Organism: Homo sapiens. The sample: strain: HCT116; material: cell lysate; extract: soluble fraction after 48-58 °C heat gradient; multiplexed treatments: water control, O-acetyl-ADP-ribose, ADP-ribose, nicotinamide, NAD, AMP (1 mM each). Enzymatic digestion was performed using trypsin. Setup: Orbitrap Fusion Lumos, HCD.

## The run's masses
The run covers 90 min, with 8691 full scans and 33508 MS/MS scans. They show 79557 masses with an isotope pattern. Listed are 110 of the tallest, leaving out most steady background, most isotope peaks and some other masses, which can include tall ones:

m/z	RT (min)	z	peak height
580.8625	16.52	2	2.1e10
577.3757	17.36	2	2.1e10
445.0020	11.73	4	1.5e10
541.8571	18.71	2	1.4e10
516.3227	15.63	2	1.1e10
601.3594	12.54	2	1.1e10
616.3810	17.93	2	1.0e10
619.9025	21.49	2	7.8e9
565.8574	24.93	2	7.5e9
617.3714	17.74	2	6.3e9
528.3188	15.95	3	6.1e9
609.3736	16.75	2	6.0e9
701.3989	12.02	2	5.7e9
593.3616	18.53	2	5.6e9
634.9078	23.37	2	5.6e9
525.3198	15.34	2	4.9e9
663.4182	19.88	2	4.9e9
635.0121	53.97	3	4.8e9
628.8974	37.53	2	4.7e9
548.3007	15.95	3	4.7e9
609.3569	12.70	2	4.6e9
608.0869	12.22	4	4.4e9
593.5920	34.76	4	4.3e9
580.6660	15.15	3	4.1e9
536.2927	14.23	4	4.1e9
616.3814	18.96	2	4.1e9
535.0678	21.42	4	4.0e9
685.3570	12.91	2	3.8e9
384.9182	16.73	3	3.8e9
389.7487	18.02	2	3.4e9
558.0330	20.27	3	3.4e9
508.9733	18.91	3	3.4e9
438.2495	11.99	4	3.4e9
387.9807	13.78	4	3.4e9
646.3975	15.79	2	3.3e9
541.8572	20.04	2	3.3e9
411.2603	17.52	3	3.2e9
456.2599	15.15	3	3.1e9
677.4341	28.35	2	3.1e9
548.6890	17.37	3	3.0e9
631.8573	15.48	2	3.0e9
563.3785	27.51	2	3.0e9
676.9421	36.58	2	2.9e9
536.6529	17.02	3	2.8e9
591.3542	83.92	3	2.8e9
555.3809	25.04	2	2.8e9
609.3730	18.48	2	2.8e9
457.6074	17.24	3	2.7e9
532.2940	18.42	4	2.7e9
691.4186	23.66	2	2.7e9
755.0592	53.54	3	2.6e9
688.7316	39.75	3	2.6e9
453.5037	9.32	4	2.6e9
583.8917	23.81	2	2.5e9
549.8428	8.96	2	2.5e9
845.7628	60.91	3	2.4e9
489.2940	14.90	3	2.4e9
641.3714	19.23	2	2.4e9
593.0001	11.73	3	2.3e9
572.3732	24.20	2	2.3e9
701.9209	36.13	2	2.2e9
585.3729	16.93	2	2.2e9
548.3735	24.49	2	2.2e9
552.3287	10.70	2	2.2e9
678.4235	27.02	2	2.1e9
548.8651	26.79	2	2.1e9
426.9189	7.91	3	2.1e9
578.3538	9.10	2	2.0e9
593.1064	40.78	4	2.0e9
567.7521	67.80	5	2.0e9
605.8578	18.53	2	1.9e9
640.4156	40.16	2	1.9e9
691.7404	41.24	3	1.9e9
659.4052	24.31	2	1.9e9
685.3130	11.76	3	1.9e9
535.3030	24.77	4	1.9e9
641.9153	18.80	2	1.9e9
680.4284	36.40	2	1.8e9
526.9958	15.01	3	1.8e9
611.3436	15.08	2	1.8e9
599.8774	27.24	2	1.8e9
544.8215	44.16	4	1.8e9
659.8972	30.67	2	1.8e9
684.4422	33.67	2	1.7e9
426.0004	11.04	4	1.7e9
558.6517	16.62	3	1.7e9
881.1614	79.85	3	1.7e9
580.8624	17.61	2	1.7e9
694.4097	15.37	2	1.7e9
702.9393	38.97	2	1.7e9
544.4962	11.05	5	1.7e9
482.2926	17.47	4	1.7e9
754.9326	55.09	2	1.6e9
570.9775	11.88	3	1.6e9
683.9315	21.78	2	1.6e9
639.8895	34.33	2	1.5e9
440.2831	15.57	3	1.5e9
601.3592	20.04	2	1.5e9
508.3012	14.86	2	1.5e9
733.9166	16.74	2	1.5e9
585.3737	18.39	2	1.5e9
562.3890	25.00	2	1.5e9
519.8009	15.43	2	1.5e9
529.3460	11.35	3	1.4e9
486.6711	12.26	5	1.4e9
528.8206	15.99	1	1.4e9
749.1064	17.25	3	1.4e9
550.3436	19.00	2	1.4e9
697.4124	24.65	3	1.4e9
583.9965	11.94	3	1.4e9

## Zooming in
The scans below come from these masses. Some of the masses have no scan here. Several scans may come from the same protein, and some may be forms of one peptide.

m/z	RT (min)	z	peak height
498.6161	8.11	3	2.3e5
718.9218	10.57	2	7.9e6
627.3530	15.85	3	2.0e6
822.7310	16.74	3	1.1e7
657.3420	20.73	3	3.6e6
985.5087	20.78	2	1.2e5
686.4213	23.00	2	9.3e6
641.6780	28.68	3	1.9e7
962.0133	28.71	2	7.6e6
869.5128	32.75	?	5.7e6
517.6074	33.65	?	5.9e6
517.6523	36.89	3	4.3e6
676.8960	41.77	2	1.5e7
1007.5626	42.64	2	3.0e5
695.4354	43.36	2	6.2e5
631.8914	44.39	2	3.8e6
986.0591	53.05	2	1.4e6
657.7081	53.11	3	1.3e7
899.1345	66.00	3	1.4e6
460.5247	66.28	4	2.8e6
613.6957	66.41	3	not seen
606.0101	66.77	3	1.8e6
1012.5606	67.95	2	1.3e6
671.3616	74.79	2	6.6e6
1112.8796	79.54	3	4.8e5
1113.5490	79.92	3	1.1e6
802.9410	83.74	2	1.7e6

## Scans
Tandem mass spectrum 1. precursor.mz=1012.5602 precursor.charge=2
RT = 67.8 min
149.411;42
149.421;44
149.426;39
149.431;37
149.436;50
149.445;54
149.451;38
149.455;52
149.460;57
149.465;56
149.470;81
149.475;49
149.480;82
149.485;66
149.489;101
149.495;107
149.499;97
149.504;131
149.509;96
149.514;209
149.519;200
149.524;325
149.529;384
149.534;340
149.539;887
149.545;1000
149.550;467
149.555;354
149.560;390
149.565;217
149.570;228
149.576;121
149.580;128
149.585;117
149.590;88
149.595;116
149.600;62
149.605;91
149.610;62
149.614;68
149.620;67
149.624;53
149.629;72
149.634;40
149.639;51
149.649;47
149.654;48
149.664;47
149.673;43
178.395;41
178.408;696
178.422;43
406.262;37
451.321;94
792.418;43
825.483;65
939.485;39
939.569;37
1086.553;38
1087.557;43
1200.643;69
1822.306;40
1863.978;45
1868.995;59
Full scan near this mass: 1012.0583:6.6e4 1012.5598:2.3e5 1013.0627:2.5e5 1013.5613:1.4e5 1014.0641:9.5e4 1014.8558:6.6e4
Peak labels:
y1+ +K[TMTpro]	451.32
y4+ +C[Carbamidomethyl]TI	825.48
b1+ +[TMTpro]-T	406.26
b5+	792.42
b6+ +F	939.49
b7+ +F	1086.55
b7+ iso1	1087.56
Candidates, best first:
#1 [TMTpro]-TNGSQFFIC[Carbamidomethyl]TIK[TMTpro]	about even
From: Peptidyl-prolyl cis-trans isomerase F, mitochondrial (PPIF, P30405), if the peptide is right

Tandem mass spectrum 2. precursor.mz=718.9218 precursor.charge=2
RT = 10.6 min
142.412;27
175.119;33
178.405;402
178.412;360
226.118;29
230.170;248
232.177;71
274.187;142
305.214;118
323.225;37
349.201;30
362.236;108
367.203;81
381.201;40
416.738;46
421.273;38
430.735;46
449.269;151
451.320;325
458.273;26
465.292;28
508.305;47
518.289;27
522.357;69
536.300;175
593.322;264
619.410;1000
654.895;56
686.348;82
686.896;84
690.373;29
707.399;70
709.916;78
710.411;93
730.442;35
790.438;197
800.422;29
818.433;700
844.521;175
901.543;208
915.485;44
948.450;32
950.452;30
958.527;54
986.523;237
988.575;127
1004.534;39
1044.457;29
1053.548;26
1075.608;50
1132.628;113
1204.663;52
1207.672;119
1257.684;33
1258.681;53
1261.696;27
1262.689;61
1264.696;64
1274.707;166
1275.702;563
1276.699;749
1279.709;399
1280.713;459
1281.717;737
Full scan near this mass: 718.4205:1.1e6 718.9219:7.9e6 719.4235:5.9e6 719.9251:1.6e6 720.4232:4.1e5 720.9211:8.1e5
Peak labels:
y1+ +K[TMTpro]	451.32
y2+ +A	522.36
y3+ +P	619.41
y5+ +PQ	844.52
y6+ +G	901.54
y7+ +S	988.58
y8+ +S	1075.61
b1+ +[TMTpro]-G	362.24
b2+ +S	449.27
b3+ +S	536.30
b4+ +G	593.32
b5+ +P	690.37
b6+ +Q	818.43
b7+ +P	915.49
b8+ +A	986.52
y4-NH3+	730.44
b3-H2O+	518.29
b6-H2O+	800.42
a2+	421.27
a3+	508.31
a6+	790.44
a8+	958.53
parent-H2O++	709.92
parent-NH3++	710.41
cleaved tag	305.21
Candidates, best first:
#1 [TMTpro]-GSSGPQPAK[TMTpro]	almost certain
From: MICAL-like protein 1 (MICALL1, Q8N3F8)

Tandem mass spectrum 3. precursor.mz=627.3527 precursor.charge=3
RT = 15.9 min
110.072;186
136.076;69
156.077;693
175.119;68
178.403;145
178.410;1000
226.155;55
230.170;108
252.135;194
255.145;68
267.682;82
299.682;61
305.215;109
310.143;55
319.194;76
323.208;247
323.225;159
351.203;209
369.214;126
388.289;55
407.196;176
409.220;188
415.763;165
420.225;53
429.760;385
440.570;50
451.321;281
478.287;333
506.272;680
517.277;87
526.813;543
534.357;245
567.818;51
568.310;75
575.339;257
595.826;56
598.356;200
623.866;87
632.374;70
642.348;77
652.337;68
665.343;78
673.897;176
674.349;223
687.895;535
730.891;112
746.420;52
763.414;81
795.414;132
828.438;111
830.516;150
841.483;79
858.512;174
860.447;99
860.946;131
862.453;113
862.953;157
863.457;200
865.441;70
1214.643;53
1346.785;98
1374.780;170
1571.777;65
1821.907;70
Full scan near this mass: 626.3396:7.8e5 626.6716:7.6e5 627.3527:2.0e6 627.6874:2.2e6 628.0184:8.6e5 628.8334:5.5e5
Peak labels:
y1+ +H	156.08
y2+ +V	255.15
y4+ +PG	409.22
y5+ +P	506.27
y8+ +PPQ	828.44
b5+	858.51
b5++	429.76
b6++ +P	478.29
b7++ +P	526.81
b8++ +P	575.34
b9++ +P	623.87
b10+ +Q	1374.78
b10++	687.90
y12-H2O++	595.83
b5-NH3+	841.48
a5+	830.52
a10+	1346.79
int. PPG	252.14
int. PPGV	351.20
int. PPPQ	420.23
int. PPPPQ	517.28
imm(H)	110.07
cleaved tag	305.22
Candidates, best first:
#1 [TMTpro]-NRPSVPPPPQPPGVH	almost certain
From: Rho GTPase-activating protein 17 (ARHGAP17, Q68EM7)

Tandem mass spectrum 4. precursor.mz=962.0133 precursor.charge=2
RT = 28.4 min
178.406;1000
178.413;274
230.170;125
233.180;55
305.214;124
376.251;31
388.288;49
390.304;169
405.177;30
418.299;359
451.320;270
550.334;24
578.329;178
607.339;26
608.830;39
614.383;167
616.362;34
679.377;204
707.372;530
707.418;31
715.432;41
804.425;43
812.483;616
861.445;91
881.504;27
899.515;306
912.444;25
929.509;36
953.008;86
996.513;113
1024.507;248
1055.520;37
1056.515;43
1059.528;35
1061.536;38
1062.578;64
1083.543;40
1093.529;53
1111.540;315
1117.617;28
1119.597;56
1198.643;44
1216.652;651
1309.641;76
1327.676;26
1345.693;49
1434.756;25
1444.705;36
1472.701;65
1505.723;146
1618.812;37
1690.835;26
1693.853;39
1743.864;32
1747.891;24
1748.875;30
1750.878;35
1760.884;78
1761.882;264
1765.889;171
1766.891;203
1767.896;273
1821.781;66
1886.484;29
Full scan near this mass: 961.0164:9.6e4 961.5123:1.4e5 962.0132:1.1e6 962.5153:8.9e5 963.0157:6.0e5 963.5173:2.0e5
Peak labels:
y1+ +K[TMTpro]	451.32
y2+ +Y	614.38
y3+ +T	715.43
y4+ +P	812.48
y5+ +S	899.52
y6+ +Y	1062.58
y7+ +G	1119.60
y8+ +P	1216.65
y8++	608.83
y9+ +E	1345.69
y10+ +C[Carbamidomethyl]	1505.72
b1+ +[TMTpro]-I	418.30
b2+ +C[Carbamidomethyl]	578.33
b3+ +E	707.37
b4+ +P	804.43
b5+ +G	861.45
b6+ +Y	1024.51
b7+ +S	1111.54
b9+ +PT	1309.64
b10+ +Y	1472.70
y5-H2O+	881.50
y8-H2O+	1198.64
y9-H2O+	1327.68
b7-H2O+	1093.53
a1+	390.30
a2+	550.33
a3+	679.38
a6+	996.51
a7+	1083.54
a10+	1444.71
parent-H2O++	953.01
int. PGYS	405.18
cleaved tag	305.21
Candidates, best first:
#1 [TMTpro]-IC[Carbamidomethyl]EPGYSPTYK[TMTpro]	almost certain
From: Cathepsin B (CTSB, P07858)

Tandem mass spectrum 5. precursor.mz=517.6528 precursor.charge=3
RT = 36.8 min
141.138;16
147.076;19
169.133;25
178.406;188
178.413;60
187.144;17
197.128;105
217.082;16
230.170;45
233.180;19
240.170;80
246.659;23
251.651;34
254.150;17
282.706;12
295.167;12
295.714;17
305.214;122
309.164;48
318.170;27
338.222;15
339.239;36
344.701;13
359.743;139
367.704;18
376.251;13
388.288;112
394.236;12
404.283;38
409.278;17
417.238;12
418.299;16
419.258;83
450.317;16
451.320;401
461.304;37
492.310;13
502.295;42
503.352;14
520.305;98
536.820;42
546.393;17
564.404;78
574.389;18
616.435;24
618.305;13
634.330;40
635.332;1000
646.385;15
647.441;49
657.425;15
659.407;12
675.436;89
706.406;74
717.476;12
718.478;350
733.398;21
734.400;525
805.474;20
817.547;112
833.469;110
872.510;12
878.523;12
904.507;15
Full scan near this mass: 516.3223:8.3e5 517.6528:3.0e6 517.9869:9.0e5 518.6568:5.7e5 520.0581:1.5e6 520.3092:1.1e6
Peak labels:
y1+ +K[TMTpro]	451.32
y2+ +L	564.40
y2++	282.71
y3+ +T[Dehydrated]	647.44
y4+ +A	718.48
y4++	359.74
y5+ +V	817.55
y5++	409.28
b1+ +[TMTpro]-N	419.26
b2+ +T	520.31
b3+ +D	635.33
b4+ +V	734.40
b5+ +V	833.47
b6+ +A	904.51
y2-H2O+	546.39
b2-H2O+	502.30
b3-NH3+	618.31
a2+	492.31
a4+	706.41
a5+	805.47
int. T[Dehydrated]L-CO	169.13
int. T[Dehydrated]L	197.13
int. TD	217.08
int. VAT[Dehydrated]	254.15
cleaved tag	305.21
Candidates, best first:
#1 [TMTpro]-NTDVVAT[Dehydrated]LK[TMTpro]	highly likely
From: Hepatoma-derived growth factor-related protein 2 (HDGFL2, Q7Z4V5)

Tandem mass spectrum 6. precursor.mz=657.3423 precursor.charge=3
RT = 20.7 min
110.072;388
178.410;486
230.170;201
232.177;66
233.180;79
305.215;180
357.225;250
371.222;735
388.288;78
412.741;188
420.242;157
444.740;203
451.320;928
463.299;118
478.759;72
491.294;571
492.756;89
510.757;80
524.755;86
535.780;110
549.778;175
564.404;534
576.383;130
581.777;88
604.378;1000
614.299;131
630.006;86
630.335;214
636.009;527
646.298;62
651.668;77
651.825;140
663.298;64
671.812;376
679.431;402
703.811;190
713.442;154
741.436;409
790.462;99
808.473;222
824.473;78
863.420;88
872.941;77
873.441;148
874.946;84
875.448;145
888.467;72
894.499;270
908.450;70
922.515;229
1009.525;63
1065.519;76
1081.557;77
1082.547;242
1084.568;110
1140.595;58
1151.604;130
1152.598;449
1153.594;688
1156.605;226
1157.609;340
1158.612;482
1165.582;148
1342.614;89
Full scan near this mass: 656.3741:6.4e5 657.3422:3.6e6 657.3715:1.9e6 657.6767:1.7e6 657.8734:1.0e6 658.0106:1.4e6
Peak labels:
y1+ +K[TMTpro]	451.32
y2+ +I	564.40
y3+ +D	679.43
y4+ +E	808.47
y5+ +N	922.52
y6+ +C[Carbamidomethyl]	1082.55
b1+ +[TMTpro]-W	491.29
b2+ +I	604.38
b3+ +H	741.44
b3++	371.22
b4+ +M[Oxidation]	888.47
b4++	444.74
b5++ +C[Carbamidomethyl]	524.76
b6++ +N	581.78
b7++ +E	646.30
b8++ +D	703.81
y4-H2O+	790.46
y6-NH3+	1065.52
y7-CH4SO+	1165.58
b4-CH4SO+	824.47
b8-CH4SO+	1342.61
a1+	463.30
a2+	576.38
a3+	713.44
parent-CH4SO+++	636.01
parent-NH3+++	651.67
imm(H)	110.07
cleaved tag	305.22
Candidates, best first:
#1 [TMTpro]-WIHM[Oxidation]C[Carbamidomethyl]NEDIK[TMTpro]	almost certain
From: Conserved oligomeric Golgi complex subunit 1 (COG1, Q8WTW3)

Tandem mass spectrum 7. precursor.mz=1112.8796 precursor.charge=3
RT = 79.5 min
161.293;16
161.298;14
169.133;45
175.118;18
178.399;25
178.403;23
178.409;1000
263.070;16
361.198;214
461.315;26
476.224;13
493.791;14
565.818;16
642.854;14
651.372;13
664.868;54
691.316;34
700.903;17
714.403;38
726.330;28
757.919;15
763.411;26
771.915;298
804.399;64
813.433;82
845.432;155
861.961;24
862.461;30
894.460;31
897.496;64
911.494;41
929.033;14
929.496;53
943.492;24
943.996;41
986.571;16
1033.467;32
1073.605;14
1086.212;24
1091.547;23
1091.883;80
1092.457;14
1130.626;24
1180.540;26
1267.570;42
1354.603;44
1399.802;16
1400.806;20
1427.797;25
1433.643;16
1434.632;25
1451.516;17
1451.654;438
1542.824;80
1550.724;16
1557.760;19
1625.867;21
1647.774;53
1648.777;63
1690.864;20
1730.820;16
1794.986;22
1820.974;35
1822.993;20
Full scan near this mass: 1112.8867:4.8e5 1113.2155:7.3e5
Peak labels:
y1+ +R	175.12
y2+ +W	361.20
y3+ +D	476.22
y5+ +SQ	691.32
y6+ +I	804.40
y8+ +ND	1033.47
y9+ +F	1180.54
y10+ +S	1267.57
y11+ +S	1354.60
y12+ +P	1451.65
y12++	726.33
y13+ +V	1550.72
y14+ +P	1647.77
b1+ +[TMTpro]-R	461.32
b5+	986.57
b5++	493.79
b6+ +S	1073.61
b7+ +G	1130.63
b7++	565.82
b9++ +PT	664.87
b10+ +V	1427.80
b10++	714.40
b11+ +D	1542.82
b11++	771.92
b12++ +M[Oxidation]	845.43
b14++ +PV	943.49
y12-H2O+	1433.64
y12-NH3+	1434.63
y15-CH4SO+	1730.82
b12-CH4SO+	1625.87
a10+	1399.80
parent-CH4SO+++	1091.55
int. DM[Oxidation]	263.07
b14++ iso1	944.00
parent-CH4SO+++ iso1	1091.88
a10+ iso1	1400.81
y14+ iso1	1648.78
Candidates, best first:
#1 [TMTpro]-RPLWESGPTVDM[Oxidation]PVPSSFNDISQDWR	almost certain
From: Beta-glucuronidase (GUSB, P08236)

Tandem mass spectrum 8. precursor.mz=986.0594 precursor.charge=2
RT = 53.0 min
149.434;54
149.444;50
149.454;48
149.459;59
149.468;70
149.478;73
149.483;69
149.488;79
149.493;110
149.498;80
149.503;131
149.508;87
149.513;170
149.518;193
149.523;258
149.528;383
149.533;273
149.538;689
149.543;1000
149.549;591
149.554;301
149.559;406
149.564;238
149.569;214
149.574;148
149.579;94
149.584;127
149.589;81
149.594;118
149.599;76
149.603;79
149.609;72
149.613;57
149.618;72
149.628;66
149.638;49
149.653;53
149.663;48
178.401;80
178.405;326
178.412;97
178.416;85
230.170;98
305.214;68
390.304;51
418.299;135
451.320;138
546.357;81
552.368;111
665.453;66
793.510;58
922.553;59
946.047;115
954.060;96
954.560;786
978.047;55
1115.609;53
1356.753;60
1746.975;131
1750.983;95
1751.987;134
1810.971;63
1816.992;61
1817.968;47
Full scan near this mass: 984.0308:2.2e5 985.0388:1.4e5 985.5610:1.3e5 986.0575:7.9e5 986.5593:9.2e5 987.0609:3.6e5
Peak labels:
y1+ +K[TMTpro]	451.32
y2+ +T	552.37
y3+ +L	665.45
y4+ +Q	793.51
y5+ +E	922.55
b1+ +[TMTpro]-L	418.30
b2+ +Q	546.36
a1+	390.30
parent-CH4SO++	954.06
cleaved tag	305.21
Candidates, best first:
#1 [TMTpro]-LQNM[Oxidation]LEEQLTK[TMTpro]	highly likely
From: GRIP1-associated protein 1 (GRIPAP1, Q4V328)

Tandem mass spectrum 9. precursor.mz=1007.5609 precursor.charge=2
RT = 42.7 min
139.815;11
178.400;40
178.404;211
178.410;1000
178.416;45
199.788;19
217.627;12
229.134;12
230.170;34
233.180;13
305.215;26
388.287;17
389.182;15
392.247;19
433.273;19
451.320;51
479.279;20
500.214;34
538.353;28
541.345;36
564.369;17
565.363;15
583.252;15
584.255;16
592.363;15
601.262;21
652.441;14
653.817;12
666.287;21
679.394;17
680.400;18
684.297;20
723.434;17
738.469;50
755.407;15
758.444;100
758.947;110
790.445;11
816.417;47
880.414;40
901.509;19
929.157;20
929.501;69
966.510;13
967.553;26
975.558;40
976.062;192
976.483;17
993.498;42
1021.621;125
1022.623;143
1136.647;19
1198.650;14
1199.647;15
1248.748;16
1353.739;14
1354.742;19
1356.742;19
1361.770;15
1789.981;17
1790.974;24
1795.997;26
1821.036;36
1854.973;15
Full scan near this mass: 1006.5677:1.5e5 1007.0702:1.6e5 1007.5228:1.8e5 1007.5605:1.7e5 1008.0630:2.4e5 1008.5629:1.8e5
Peak labels:
y1+ +K[TMTpro]	451.32
y2+ +S	538.35
y4+ +SL	738.47
y7+ +PSV	1021.62
y9+ +NI	1248.75
b5+	880.41
b6+ +I	993.50
b5-CH4SO+	816.42
b6-CH4SO+	929.50
parent-CH4SO++	975.56
cleaved tag	305.22
y7+ iso1	1022.62
Candidates, best first:
#1 [TMTpro]-M[Oxidation]ENANIPSVSLSK[TMTpro]	highly likely
From: Type II inositol 1,4,5-trisphosphate 5-phosphatase (INPP5B, P32019)

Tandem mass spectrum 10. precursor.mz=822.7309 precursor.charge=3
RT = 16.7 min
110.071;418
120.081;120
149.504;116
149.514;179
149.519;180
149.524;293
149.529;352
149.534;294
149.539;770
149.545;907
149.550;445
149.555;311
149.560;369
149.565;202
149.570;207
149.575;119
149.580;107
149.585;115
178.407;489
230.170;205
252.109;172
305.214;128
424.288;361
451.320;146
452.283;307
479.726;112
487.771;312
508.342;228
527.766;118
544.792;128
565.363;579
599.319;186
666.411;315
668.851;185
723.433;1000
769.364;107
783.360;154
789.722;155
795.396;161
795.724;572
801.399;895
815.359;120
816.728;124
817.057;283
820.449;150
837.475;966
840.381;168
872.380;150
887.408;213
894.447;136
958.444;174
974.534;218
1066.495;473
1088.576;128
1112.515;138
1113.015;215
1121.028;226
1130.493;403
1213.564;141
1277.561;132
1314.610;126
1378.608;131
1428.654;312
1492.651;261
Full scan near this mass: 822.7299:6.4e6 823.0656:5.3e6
Peak labels:
y1+ +K[TMTpro]	451.32
y2+ +G	508.34
y3+ +G	565.36
y4+ +T	666.41
y5+ +G	723.43
y6+ +N	837.48
y7+ +H	974.53
y7++	487.77
y8+ +N	1088.58
y8++	544.79
y10++ +FT	668.85
b1+ +[TMTpro]-F	452.28
b2+ +M[Oxidation]	599.32
b4+ +C[Carbamidomethyl]Q	887.41
b5+ +A	958.44
b7+ +GD	1130.49
b8+ +F	1277.56
b9+ +T	1378.61
b10+ +N	1492.65
b11++ +H	815.36
b12++ +N	872.38
y6-NH3+	820.45
b5-CH4SO+	894.45
b7-CH4SO+	1066.50
b8-CH4SO+	1213.56
b9-CH4SO+	1314.61
b10-CH4SO+	1428.65
a1+	424.29
parent-CH4SO+++	801.40
parent-H2O+++	816.73
parent-NH3+++	817.06
int. NH	252.11
imm(H)	110.07
imm(F)	120.08
cleaved tag	305.21
Candidates, best first:
#1 [TMTpro]-FM[Oxidation]C[Carbamidomethyl]QAGDFTNHNGTGGK[TMTpro]	almost certain
From: Peptidyl-prolyl cis-trans isomerase F, mitochondrial (PPIF, P30405)

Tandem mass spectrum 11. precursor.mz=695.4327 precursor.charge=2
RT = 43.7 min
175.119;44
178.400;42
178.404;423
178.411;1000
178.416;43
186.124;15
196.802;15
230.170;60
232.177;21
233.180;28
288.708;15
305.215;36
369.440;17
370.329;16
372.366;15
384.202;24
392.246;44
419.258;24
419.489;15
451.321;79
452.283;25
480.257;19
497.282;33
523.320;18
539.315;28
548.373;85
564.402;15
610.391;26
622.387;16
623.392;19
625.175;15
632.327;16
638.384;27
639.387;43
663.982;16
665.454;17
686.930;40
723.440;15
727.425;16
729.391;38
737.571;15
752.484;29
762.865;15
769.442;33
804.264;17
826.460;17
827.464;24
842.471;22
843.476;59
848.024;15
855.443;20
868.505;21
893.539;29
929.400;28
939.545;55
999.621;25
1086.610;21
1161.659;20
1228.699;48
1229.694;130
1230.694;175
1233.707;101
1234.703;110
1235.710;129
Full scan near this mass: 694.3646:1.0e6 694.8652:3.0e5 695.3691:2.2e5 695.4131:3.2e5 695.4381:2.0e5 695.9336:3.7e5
Peak labels:
y1+ +K[TMTpro]	451.32
y2+ +L	564.40
y3+ +T	665.45
y4+ +S	752.48
b1+ +[TMTpro]-S	392.25
b2+ +F	539.32
b3+ +V	638.38
b5+ +ST	826.46
b6+ +L	939.55
a3+	610.39
cleaved tag	305.22
Candidates, best first:
#1 [TMTpro]-SFVSTLK[TMTpro]	highly likely
From: UPF0711 protein C18orf21 (C18orf21, Q32NC0)

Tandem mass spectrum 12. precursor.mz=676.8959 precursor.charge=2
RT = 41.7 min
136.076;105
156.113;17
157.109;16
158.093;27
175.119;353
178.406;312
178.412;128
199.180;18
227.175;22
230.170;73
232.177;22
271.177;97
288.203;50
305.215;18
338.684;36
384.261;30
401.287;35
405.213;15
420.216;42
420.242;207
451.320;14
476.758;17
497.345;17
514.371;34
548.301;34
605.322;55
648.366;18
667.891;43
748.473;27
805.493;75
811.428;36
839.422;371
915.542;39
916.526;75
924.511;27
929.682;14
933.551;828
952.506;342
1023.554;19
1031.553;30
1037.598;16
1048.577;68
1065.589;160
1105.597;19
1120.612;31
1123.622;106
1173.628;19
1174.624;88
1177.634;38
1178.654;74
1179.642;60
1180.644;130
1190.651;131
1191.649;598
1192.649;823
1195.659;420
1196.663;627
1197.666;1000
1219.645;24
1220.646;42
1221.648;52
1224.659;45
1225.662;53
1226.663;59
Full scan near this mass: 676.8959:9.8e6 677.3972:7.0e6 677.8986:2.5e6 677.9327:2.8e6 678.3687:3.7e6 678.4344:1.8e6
Peak labels:
y1+ +R	175.12
y2+ +L	288.20
y3+ +I	401.29
y4+ +L	514.37
y6+ +AY	748.47
y7+ +G	805.49
y8+ +Q	933.55
b1+ +[TMTpro]-D	420.24
b2+ +Q	548.30
b3+ +G	605.32
b5+ +AY	839.42
b6+ +L	952.51
b7+ +I	1065.59
y1-H2O+	157.11
y1-NH3+	158.09
y2-NH3+	271.18
y3-NH3+	384.26
y4-NH3+	497.35
y8-NH3+	916.53
a5+	811.43
a6+	924.51
a7+	1037.60
parent-H2O++	667.89
int. GAYL	405.21
imm(Y)	136.08
cleaved tag	305.22
Candidates, best first:
#1 [TMTpro]-DQGAYLILR	almost certain
From: Protein HGH1 homolog (HGH1, Q9BTY7)

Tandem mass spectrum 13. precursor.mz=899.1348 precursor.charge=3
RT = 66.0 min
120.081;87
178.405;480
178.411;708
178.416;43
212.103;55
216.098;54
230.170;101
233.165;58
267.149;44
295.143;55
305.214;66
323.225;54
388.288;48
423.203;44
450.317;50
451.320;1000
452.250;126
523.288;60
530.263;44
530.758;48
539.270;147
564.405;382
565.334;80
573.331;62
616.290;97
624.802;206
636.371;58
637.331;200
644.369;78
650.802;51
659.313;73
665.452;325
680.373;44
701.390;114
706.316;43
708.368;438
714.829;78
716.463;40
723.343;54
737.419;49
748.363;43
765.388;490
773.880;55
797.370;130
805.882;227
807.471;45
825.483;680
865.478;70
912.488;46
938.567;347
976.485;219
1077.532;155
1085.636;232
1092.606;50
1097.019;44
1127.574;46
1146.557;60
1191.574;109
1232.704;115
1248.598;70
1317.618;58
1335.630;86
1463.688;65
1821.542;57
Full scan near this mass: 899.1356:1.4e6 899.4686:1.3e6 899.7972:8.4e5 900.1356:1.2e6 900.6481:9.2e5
Peak labels:
y1+ +K[TMTpro]	451.32
y2+ +I	564.41
y3+ +T	665.45
y4+ +C[Carbamidomethyl]	825.48
y5+ +I	938.57
y6+ +F	1085.64
y7+ +F	1232.70
b1+ +[TMTpro]-M[Oxidation]	452.25
b2+ +A	523.29
b3+ +N	637.33
b4+ +A	708.37
b5+ +G	765.39
b7+ +PN	976.49
b8+ +T	1077.53
b9+ +N	1191.57
b10+ +G	1248.60
b11+ +S	1335.63
b12+ +Q	1463.69
y4-H2O+	807.47
b3-CH4SO+	573.33
b4-CH4SO+	644.37
b5-CH4SO+	701.39
b5-NH3+	748.36
b7-CH4SO+	912.49
b9-CH4SO+	1127.57
b11-H2O+	1317.62
a4+	680.37
int. PN	212.10
int. NT	216.10
int. FF-CO	267.15
int. FF	295.14
int. QFF	423.20
imm(F)	120.08
cleaved tag	305.21
Candidates, best first:
#1 [TMTpro]-M[Oxidation]ANAGPNTNGSQFFIC[Carbamidomethyl]TIK[TMTpro]	almost certain
From: Peptidyl-prolyl cis-trans isomerase F, mitochondrial (PPIF, P30405)

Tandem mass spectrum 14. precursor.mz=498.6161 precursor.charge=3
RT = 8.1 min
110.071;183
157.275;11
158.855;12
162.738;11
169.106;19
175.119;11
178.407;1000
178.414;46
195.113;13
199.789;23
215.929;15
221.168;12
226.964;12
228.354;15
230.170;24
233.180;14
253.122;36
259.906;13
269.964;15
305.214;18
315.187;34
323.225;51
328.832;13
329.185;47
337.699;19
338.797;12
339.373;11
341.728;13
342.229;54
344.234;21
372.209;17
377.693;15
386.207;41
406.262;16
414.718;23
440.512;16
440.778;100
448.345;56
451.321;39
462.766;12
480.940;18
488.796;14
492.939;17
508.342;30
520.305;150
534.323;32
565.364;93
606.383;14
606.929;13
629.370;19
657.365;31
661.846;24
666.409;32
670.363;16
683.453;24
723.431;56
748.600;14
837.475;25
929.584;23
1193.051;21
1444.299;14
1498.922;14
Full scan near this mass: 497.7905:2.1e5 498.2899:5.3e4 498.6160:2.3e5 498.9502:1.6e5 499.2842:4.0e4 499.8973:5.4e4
Relative to scan 10, this peptide measures about 972.34 Da lighter. Shared peaks include that scan's y1+, y2+, y3+, y4+, y5+ and y6+. Moved by the same mass, divided by the ion's charge: scan 10's b9+ to 406.26 (b1+ here), b10+ to 520.31 (b2+ here), b11++ to 329.19 (b3++ here), b12++ to 386.21 (b4++ here).
Peak labels:
y1+ +K[TMTpro]	451.32
y2+ +G	508.34
y3+ +G	565.36
y4+ +T	666.41
y5+ +G	723.43
y6+ +N	837.48
b1+ +[TMTpro]-T	406.26
b2+ +N	520.31
b3+ +H	657.37
b3++	329.19
b4++ +N	386.21
b5++ +G	414.72
b4-NH3++	377.69
a3+	629.37
parent-NH3+++	492.94
imm(H)	110.07
cleaved tag	305.21
Candidates, best first:
#1 [TMTpro]-TNHNGTGGK[TMTpro]	almost certain
From: Peptidyl-prolyl cis-trans isomerase F, mitochondrial (PPIF, P30405) (or a close relative)

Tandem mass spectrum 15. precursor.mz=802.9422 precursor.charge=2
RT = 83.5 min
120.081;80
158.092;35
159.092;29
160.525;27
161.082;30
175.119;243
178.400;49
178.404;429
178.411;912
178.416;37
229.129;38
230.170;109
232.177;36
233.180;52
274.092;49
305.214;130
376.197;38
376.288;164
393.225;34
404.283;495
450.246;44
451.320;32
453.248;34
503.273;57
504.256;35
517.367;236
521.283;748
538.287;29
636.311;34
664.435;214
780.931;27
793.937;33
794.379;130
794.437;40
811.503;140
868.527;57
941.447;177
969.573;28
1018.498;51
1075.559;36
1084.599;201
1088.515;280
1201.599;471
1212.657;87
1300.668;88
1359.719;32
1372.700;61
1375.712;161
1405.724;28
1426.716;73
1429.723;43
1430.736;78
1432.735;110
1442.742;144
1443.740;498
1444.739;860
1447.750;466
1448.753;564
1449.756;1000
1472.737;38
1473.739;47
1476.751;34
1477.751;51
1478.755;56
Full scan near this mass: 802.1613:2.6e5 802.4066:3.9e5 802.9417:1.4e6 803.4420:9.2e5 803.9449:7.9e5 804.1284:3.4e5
Peak labels:
y1+ +R	175.12
y3+ +FA	393.23
y4+ +Q	521.28
y5+ +D	636.31
y7+ +GT	794.38
y8+ +F	941.45
y9+ +F	1088.52
y10+ +L	1201.60
b1+ +[TMTpro]-V	404.28
b2+ +L	517.37
b3+ +F	664.44
b4+ +F	811.50
b5+ +G	868.53
b6+ +T	969.57
b7+ +D	1084.60
b8+ +Q	1212.66
b9+ +F	1359.72
y1-NH3+	158.09
y2-NH3+	229.13
y3-NH3+	376.20
y4-H2O+	503.27
y4-NH3+	504.26
a1+	376.29
parent-H2O++	793.94
imm(F)	120.08
cleaved tag	305.21
parent-H2O++ iso1	794.44
Candidates, best first:
#1 [TMTpro]-VLFFGTDQFAR	almost certain
From: Methionyl-tRNA formyltransferase, mitochondrial (MTFMT, Q96DP5)

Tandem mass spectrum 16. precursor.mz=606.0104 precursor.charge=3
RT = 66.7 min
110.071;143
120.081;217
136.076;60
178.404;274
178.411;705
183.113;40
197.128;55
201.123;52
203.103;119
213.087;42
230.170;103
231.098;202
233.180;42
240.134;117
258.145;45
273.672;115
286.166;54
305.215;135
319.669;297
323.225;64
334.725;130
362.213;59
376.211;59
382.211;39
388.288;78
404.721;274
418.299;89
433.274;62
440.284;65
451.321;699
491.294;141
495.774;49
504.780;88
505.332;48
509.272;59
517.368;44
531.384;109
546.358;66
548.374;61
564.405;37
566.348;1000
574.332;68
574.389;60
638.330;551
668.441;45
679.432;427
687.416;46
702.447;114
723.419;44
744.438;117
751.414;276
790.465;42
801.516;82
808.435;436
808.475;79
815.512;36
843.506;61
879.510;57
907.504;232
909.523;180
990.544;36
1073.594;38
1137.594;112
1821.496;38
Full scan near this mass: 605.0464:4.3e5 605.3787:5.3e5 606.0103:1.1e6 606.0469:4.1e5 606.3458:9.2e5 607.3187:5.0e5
Peak labels:
y1+ +K[TMTpro]	451.32
y2+ +D	566.35
y3+ +I	679.43
y4+ +E	808.48
y5+ +T	909.52
b1+ +[TMTpro]-W	491.29
b2+ +M[Oxidation]	638.33
b3+ +I	751.41
b4+ +G	808.44
b5+ +V	907.50
b7+ +TE	1137.59
y4-H2O+	790.47
b2-CH4SO+	574.33
b3-CH4SO+	687.42
b4-CH4SO+	744.44
b5-CH4SO+	843.51
b6-H2O+	990.54
b7-CH4SO+	1073.59
a3+	723.42
a5+	879.51
int. VT-H2O	183.11
int. VT	201.12
int. TE-CO	203.10
int. TE-H2O	213.09
int. TE	231.10
int. GVT-H2O	240.13
int. GVT	258.15
cleaved tag	305.22
Candidates, best first:
#1 [TMTpro]-WM[Oxidation]IGVTEIDK[TMTpro]	almost certain
From: 1-acyl-sn-glycerol-3-phosphate acyltransferase delta (AGPAT4, Q9NRZ5)

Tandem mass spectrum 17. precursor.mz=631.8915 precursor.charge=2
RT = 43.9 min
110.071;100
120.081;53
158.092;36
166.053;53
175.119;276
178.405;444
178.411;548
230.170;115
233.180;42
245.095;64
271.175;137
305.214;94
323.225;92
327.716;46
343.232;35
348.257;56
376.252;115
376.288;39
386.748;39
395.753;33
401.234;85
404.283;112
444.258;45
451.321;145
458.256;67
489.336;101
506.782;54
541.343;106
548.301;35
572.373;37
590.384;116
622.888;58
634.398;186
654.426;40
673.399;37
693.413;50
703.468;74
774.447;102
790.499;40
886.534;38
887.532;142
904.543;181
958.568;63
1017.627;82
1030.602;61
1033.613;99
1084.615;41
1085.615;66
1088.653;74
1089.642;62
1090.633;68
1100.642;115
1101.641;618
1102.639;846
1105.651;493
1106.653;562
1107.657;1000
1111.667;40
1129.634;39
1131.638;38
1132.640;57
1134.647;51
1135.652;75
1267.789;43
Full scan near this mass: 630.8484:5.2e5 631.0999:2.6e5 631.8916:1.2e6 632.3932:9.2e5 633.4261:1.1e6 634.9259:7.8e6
Peak labels:
y1+ +R	175.12
y6+	673.40
y7+ +T	774.45
y8+ +L	887.53
b1+ +[TMTpro]-A	376.25
b2+ +L	489.34
b3+ +T	590.38
b4+ +L	703.47
b5+ +S	790.50
b6+ +N	904.54
b7+ +L	1017.63
y1-NH3+	158.09
b3-H2O+	572.37
b6-H2O+	886.53
a1+	348.26
parent-H2O++	622.89
cleaved tag	305.21
Candidates, best first:
#1 [TMTpro]-ALTLSNLAR	almost certain
From: ATP-binding cassette sub-family C member 2 (ABCC2, Q92887)

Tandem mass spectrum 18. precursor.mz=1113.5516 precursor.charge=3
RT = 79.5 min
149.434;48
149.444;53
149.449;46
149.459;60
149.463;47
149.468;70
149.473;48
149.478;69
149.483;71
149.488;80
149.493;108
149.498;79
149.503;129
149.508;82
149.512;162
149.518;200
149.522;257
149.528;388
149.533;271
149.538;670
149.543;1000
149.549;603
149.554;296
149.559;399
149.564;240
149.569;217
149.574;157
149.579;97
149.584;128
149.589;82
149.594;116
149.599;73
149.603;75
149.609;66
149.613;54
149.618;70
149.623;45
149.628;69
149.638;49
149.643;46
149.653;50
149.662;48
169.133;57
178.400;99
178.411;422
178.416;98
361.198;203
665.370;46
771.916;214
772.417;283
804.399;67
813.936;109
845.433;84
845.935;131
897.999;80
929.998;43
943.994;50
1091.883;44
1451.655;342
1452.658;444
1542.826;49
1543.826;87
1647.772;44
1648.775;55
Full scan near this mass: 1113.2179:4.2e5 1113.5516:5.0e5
Peak labels:
y2+ +WR	361.20
y6+	804.40
y12+	1451.66
y14+ +PV	1647.77
b11+	1542.83
b11++	771.92
b12++ +M[Oxidation]	845.43
b11++ iso1	772.42
b12++ iso1	845.94
y12+ iso1	1452.66
b11+ iso1	1543.83
y14+ iso1	1648.78
Candidates, best first:
#1 [TMTpro]-RPLWESGPTVDM[Oxidation]PVPSSFNDISQDWR selected as M+2	about even
From: Beta-glucuronidase (GUSB, P08236), if the peptide is right

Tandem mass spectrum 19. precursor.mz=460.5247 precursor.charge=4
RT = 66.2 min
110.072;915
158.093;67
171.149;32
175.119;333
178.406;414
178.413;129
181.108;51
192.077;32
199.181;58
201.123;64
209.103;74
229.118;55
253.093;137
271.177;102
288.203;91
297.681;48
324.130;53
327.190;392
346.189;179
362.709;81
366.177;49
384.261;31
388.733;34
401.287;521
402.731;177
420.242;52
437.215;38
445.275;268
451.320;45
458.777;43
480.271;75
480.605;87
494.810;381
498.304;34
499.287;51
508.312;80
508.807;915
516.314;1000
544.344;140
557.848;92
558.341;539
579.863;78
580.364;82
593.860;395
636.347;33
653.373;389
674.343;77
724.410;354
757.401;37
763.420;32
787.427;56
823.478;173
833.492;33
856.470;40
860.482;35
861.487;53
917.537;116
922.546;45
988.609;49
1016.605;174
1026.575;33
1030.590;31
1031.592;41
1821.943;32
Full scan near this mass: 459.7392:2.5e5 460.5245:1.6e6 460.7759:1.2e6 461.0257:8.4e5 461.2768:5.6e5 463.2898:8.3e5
Peak labels:
y1+ +R	175.12
y2+ +I	288.20
y3+ +L	401.29
y4+ +D	516.31
y5+ +H	653.37
y5++	327.19
y6+ +A	724.41
y6++	362.71
y7+ +V	823.48
y8+ +V	922.55
b1+ +[TMTpro]-D	420.24
b3++ +RD	346.19
b4++ +L	402.73
b5+ +L	917.54
b6+ +V	1016.61
b6++	508.81
b7++ +V	558.34
b8++ +A	593.86
b10+++ +HD	480.27
y1-NH3+	158.09
y2-NH3+	271.18
y3-NH3+	384.26
y4-H2O+	498.30
y4-NH3+	499.29
y5-NH3+	636.35
b3-NH3+	674.34
b4-NH3+	787.43
a6+	988.61
int. AH-CO	181.11
int. DL-CO	201.12
int. AH	209.10
int. DL	229.12
int. HD	253.09
int. AHD	324.13
int. HDL	366.18
int. AHDL	437.22
imm(H)	110.07
b10+++ iso1	480.61
Candidates, best first:
#1 [TMTpro]-DRDLLVVAHDLIR	almost certain
From: Protein FAM118A (FAM118A, Q9NWS6)

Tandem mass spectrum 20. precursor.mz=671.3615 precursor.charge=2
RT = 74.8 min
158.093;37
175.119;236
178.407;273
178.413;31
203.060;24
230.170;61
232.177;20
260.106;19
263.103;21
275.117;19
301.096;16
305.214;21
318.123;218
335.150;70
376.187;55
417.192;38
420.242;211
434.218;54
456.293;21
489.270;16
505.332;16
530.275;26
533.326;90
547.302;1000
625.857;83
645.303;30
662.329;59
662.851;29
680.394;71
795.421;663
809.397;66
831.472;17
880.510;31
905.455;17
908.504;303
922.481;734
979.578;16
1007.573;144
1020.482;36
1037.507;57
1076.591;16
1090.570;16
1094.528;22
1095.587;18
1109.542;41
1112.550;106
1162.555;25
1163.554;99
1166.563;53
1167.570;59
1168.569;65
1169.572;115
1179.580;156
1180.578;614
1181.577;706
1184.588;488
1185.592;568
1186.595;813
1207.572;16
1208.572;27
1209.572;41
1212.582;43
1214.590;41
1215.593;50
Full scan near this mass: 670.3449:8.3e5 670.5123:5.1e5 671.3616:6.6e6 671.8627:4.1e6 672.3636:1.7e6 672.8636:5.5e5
Peak labels:
y1+ +R	175.12
y2+ +C[Carbamidomethyl]	335.15
y3+ +V	434.22
y4+ +L	547.30
y5+ +D	662.33
y6+ +F	809.40
y7+ +L	922.48
b1+ +[TMTpro]-D	420.24
b2+ +L	533.33
b3+ +F	680.39
b4+ +D	795.42
b5+ +L	908.50
b6+ +V	1007.57
y1-NH3+	158.09
y2-NH3+	318.12
y3-NH3+	417.19
y4-NH3+	530.28
y5-NH3+	645.30
y7-NH3+	905.46
a2+	505.33
a5+	880.51
a6+	979.58
parent-NH3++	662.85
int. VC[Carbamidomethyl]	260.11
int. FD	263.10
int. LFD	376.19
int. LFDL	489.27
cleaved tag	305.21
Candidates, best first:
#1 [TMTpro]-DLFDLVC[Carbamidomethyl]R	almost certain
From: Merlin (NF2, P35240)

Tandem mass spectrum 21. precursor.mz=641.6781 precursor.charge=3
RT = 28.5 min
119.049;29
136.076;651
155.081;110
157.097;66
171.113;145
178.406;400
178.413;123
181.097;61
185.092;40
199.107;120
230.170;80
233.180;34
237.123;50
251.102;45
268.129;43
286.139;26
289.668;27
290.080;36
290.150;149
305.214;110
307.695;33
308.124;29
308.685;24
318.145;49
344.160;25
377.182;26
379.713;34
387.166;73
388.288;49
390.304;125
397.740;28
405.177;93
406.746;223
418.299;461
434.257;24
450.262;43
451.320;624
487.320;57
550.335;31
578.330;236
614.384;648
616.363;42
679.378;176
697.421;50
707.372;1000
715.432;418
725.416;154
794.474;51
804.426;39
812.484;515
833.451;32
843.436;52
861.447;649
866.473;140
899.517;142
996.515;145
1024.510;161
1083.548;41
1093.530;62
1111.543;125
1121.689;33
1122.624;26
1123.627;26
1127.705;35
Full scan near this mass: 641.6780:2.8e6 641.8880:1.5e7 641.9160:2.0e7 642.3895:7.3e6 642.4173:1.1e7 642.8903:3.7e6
Same neutral mass as scan 4, at another charge and at about the same time. The peaks in common include scan 4's b5+, b6+, b7+, y1+, y2+, y3+, y4+ and y5+.
Peak labels:
y1+ +K[TMTpro]	451.32
y2+ +Y	614.38
y2++	307.70
y3+ +T	715.43
y4+ +P	812.48
y4++	406.75
y5+ +S	899.52
y5++	450.26
b1+ +[TMTpro]-I	418.30
b2+ +C[Carbamidomethyl]	578.33
b3+ +E	707.37
b4+ +P	804.43
b5+ +G	861.45
b6+ +Y	1024.51
b7+ +S	1111.54
y3-H2O+	697.42
y4-H2O+	794.47
y4-H2O++	397.74
b5-H2O+	843.44
b7-H2O+	1093.53
a1+	390.30
a2+	550.34
a3+	679.38
a5+	833.45
a6+	996.52
a7+	1083.55
int. PG	155.08
int. SP-CO	157.10
int. PT-CO	171.11
int. PT-H2O	181.10
int. SP	185.09
int. PT	199.11
int. YS	251.10
int. SPT-H2O	268.13
int. SPT	286.14
int. C[Carbamidomethyl]E	290.08
int. GYS	308.12
int. PGY	318.15
int. PGYS	405.18
imm(Y)	136.08
cleaved tag	305.21
Candidates, best first:
#1 [TMTpro]-IC[Carbamidomethyl]EPGYSPTYK[TMTpro]	almost certain
From: Cathepsin B (CTSB, P07858)

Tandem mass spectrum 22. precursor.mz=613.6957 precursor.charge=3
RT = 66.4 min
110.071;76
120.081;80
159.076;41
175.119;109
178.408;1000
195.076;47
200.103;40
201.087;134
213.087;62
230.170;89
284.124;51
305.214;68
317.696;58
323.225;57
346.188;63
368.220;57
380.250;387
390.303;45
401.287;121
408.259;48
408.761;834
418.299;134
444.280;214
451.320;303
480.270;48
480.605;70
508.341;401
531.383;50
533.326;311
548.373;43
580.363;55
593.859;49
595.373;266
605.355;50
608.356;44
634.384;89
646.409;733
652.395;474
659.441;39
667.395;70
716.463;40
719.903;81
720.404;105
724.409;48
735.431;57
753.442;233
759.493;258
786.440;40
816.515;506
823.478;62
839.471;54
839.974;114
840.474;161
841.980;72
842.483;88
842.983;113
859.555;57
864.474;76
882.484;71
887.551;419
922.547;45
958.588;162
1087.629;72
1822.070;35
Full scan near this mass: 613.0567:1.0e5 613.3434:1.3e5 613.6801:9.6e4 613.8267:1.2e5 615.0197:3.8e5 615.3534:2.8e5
The same neutral mass as scan 19, in a different charge state and at about the same time. Recurring here: that scan's b3++, b8++, y1+, y3+, y6+, y7+ and y8+.
Peak labels:
y1+ +R	175.12
y3+ +LI	401.29
y6+ +AHD	724.41
y7+ +V	823.48
y8+ +V	922.55
b3++ +[TMTpro]-DRD	346.19
b8++	593.86
b10++ +HD	719.90
b4-H2O+	786.44
imm(H)	110.07
cleaved tag	305.21
b10++ iso1	720.40
Candidates, best first:
#1 [TMTpro]-DRDLLVVAHDLIR	more likely than not
From: Protein FAM118A (FAM118A, Q9NWS6), if the peptide is right

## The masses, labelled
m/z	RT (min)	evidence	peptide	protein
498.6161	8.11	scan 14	[TMTpro]-TNHNGTGGK[TMTpro]	PPIF (or a close relative)
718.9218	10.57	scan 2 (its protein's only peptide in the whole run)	[TMTpro]-GSSGPQPAK[TMTpro]	MICALL1 (rests on one peptide)
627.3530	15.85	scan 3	[TMTpro]-NRPSVPPPPQPPGVH	ARHGAP17
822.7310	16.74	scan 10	[TMTpro]-FM[Oxidation]C[Carbamidomethyl]QAGDFTNHNGTGGK[TMTpro]	PPIF
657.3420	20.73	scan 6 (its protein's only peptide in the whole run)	[TMTpro]-WIHM[Oxidation]C[Carbamidomethyl]NEDIK[TMTpro]	COG1 (rests on one peptide)
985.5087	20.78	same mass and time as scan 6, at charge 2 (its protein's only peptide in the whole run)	[TMTpro]-WIHM[Oxidation]C[Carbamidomethyl]NEDIK[TMTpro]	COG1 (rests on one peptide)
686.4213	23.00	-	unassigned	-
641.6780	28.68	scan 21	[TMTpro]-IC[Carbamidomethyl]EPGYSPTYK[TMTpro]	CTSB
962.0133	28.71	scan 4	[TMTpro]-IC[Carbamidomethyl]EPGYSPTYK[TMTpro]	CTSB
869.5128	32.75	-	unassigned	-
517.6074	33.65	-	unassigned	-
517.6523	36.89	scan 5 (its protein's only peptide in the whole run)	[TMTpro]-NTDVVAT[Dehydrated]LK[TMTpro]	HDGFL2 (rests on one peptide)
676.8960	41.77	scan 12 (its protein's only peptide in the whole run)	[TMTpro]-DQGAYLILR	HGH1 (rests on one peptide)
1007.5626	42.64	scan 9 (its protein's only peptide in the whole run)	[TMTpro]-M[Oxidation]ENANIPSVSLSK[TMTpro]	INPP5B (rests on one peptide)
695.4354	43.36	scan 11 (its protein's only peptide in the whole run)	[TMTpro]-SFVSTLK[TMTpro]	C18orf21 (rests on one peptide)
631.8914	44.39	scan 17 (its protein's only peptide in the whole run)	[TMTpro]-ALTLSNLAR	ABCC2 (rests on one peptide)
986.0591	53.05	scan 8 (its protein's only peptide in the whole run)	[TMTpro]-LQNM[Oxidation]LEEQLTK[TMTpro]	GRIPAP1 (rests on one peptide)
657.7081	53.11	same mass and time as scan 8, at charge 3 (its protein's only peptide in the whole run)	[TMTpro]-LQNM[Oxidation]LEEQLTK[TMTpro]	GRIPAP1 (rests on one peptide)
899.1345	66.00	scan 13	[TMTpro]-M[Oxidation]ANAGPNTNGSQFFIC[Carbamidomethyl]TIK[TMTpro]	PPIF
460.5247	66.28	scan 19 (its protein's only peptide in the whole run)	[TMTpro]-DRDLLVVAHDLIR	FAM118A (rests on one peptide)
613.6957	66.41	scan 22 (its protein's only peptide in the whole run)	[TMTpro]-DRDLLVVAHDLIR (uncertain)	FAM118A, if the peptide is right (rests on one peptide)
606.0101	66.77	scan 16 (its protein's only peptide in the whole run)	[TMTpro]-WM[Oxidation]IGVTEIDK[TMTpro]	AGPAT4 (rests on one peptide)
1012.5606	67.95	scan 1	[TMTpro]-TNGSQFFIC[Carbamidomethyl]TIK[TMTpro] (uncertain)	PPIF, if the peptide is right
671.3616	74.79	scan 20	[TMTpro]-DLFDLVC[Carbamidomethyl]R	NF2
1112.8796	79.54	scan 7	[TMTpro]-RPLWESGPTVDM[Oxidation]PVPSSFNDISQDWR	GUSB
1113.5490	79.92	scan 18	[TMTpro]-RPLWESGPTVDM[Oxidation]PVPSSFNDISQDWR selected as M+2 (uncertain)	GUSB, if the peptide is right
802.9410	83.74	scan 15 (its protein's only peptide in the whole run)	[TMTpro]-VLFFGTDQFAR	MTFMT (rests on one peptide)

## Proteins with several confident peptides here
- Scans 10, 13 and 14: 3 peptides of Peptidyl-prolyl cis-trans isomerase F, mitochondrial (PPIF, P30405). These scans cover residues 102-118 and 142-160 of its 207 residues. 1 of the peptides could also come from a close relative. Scan 1 may belong here too.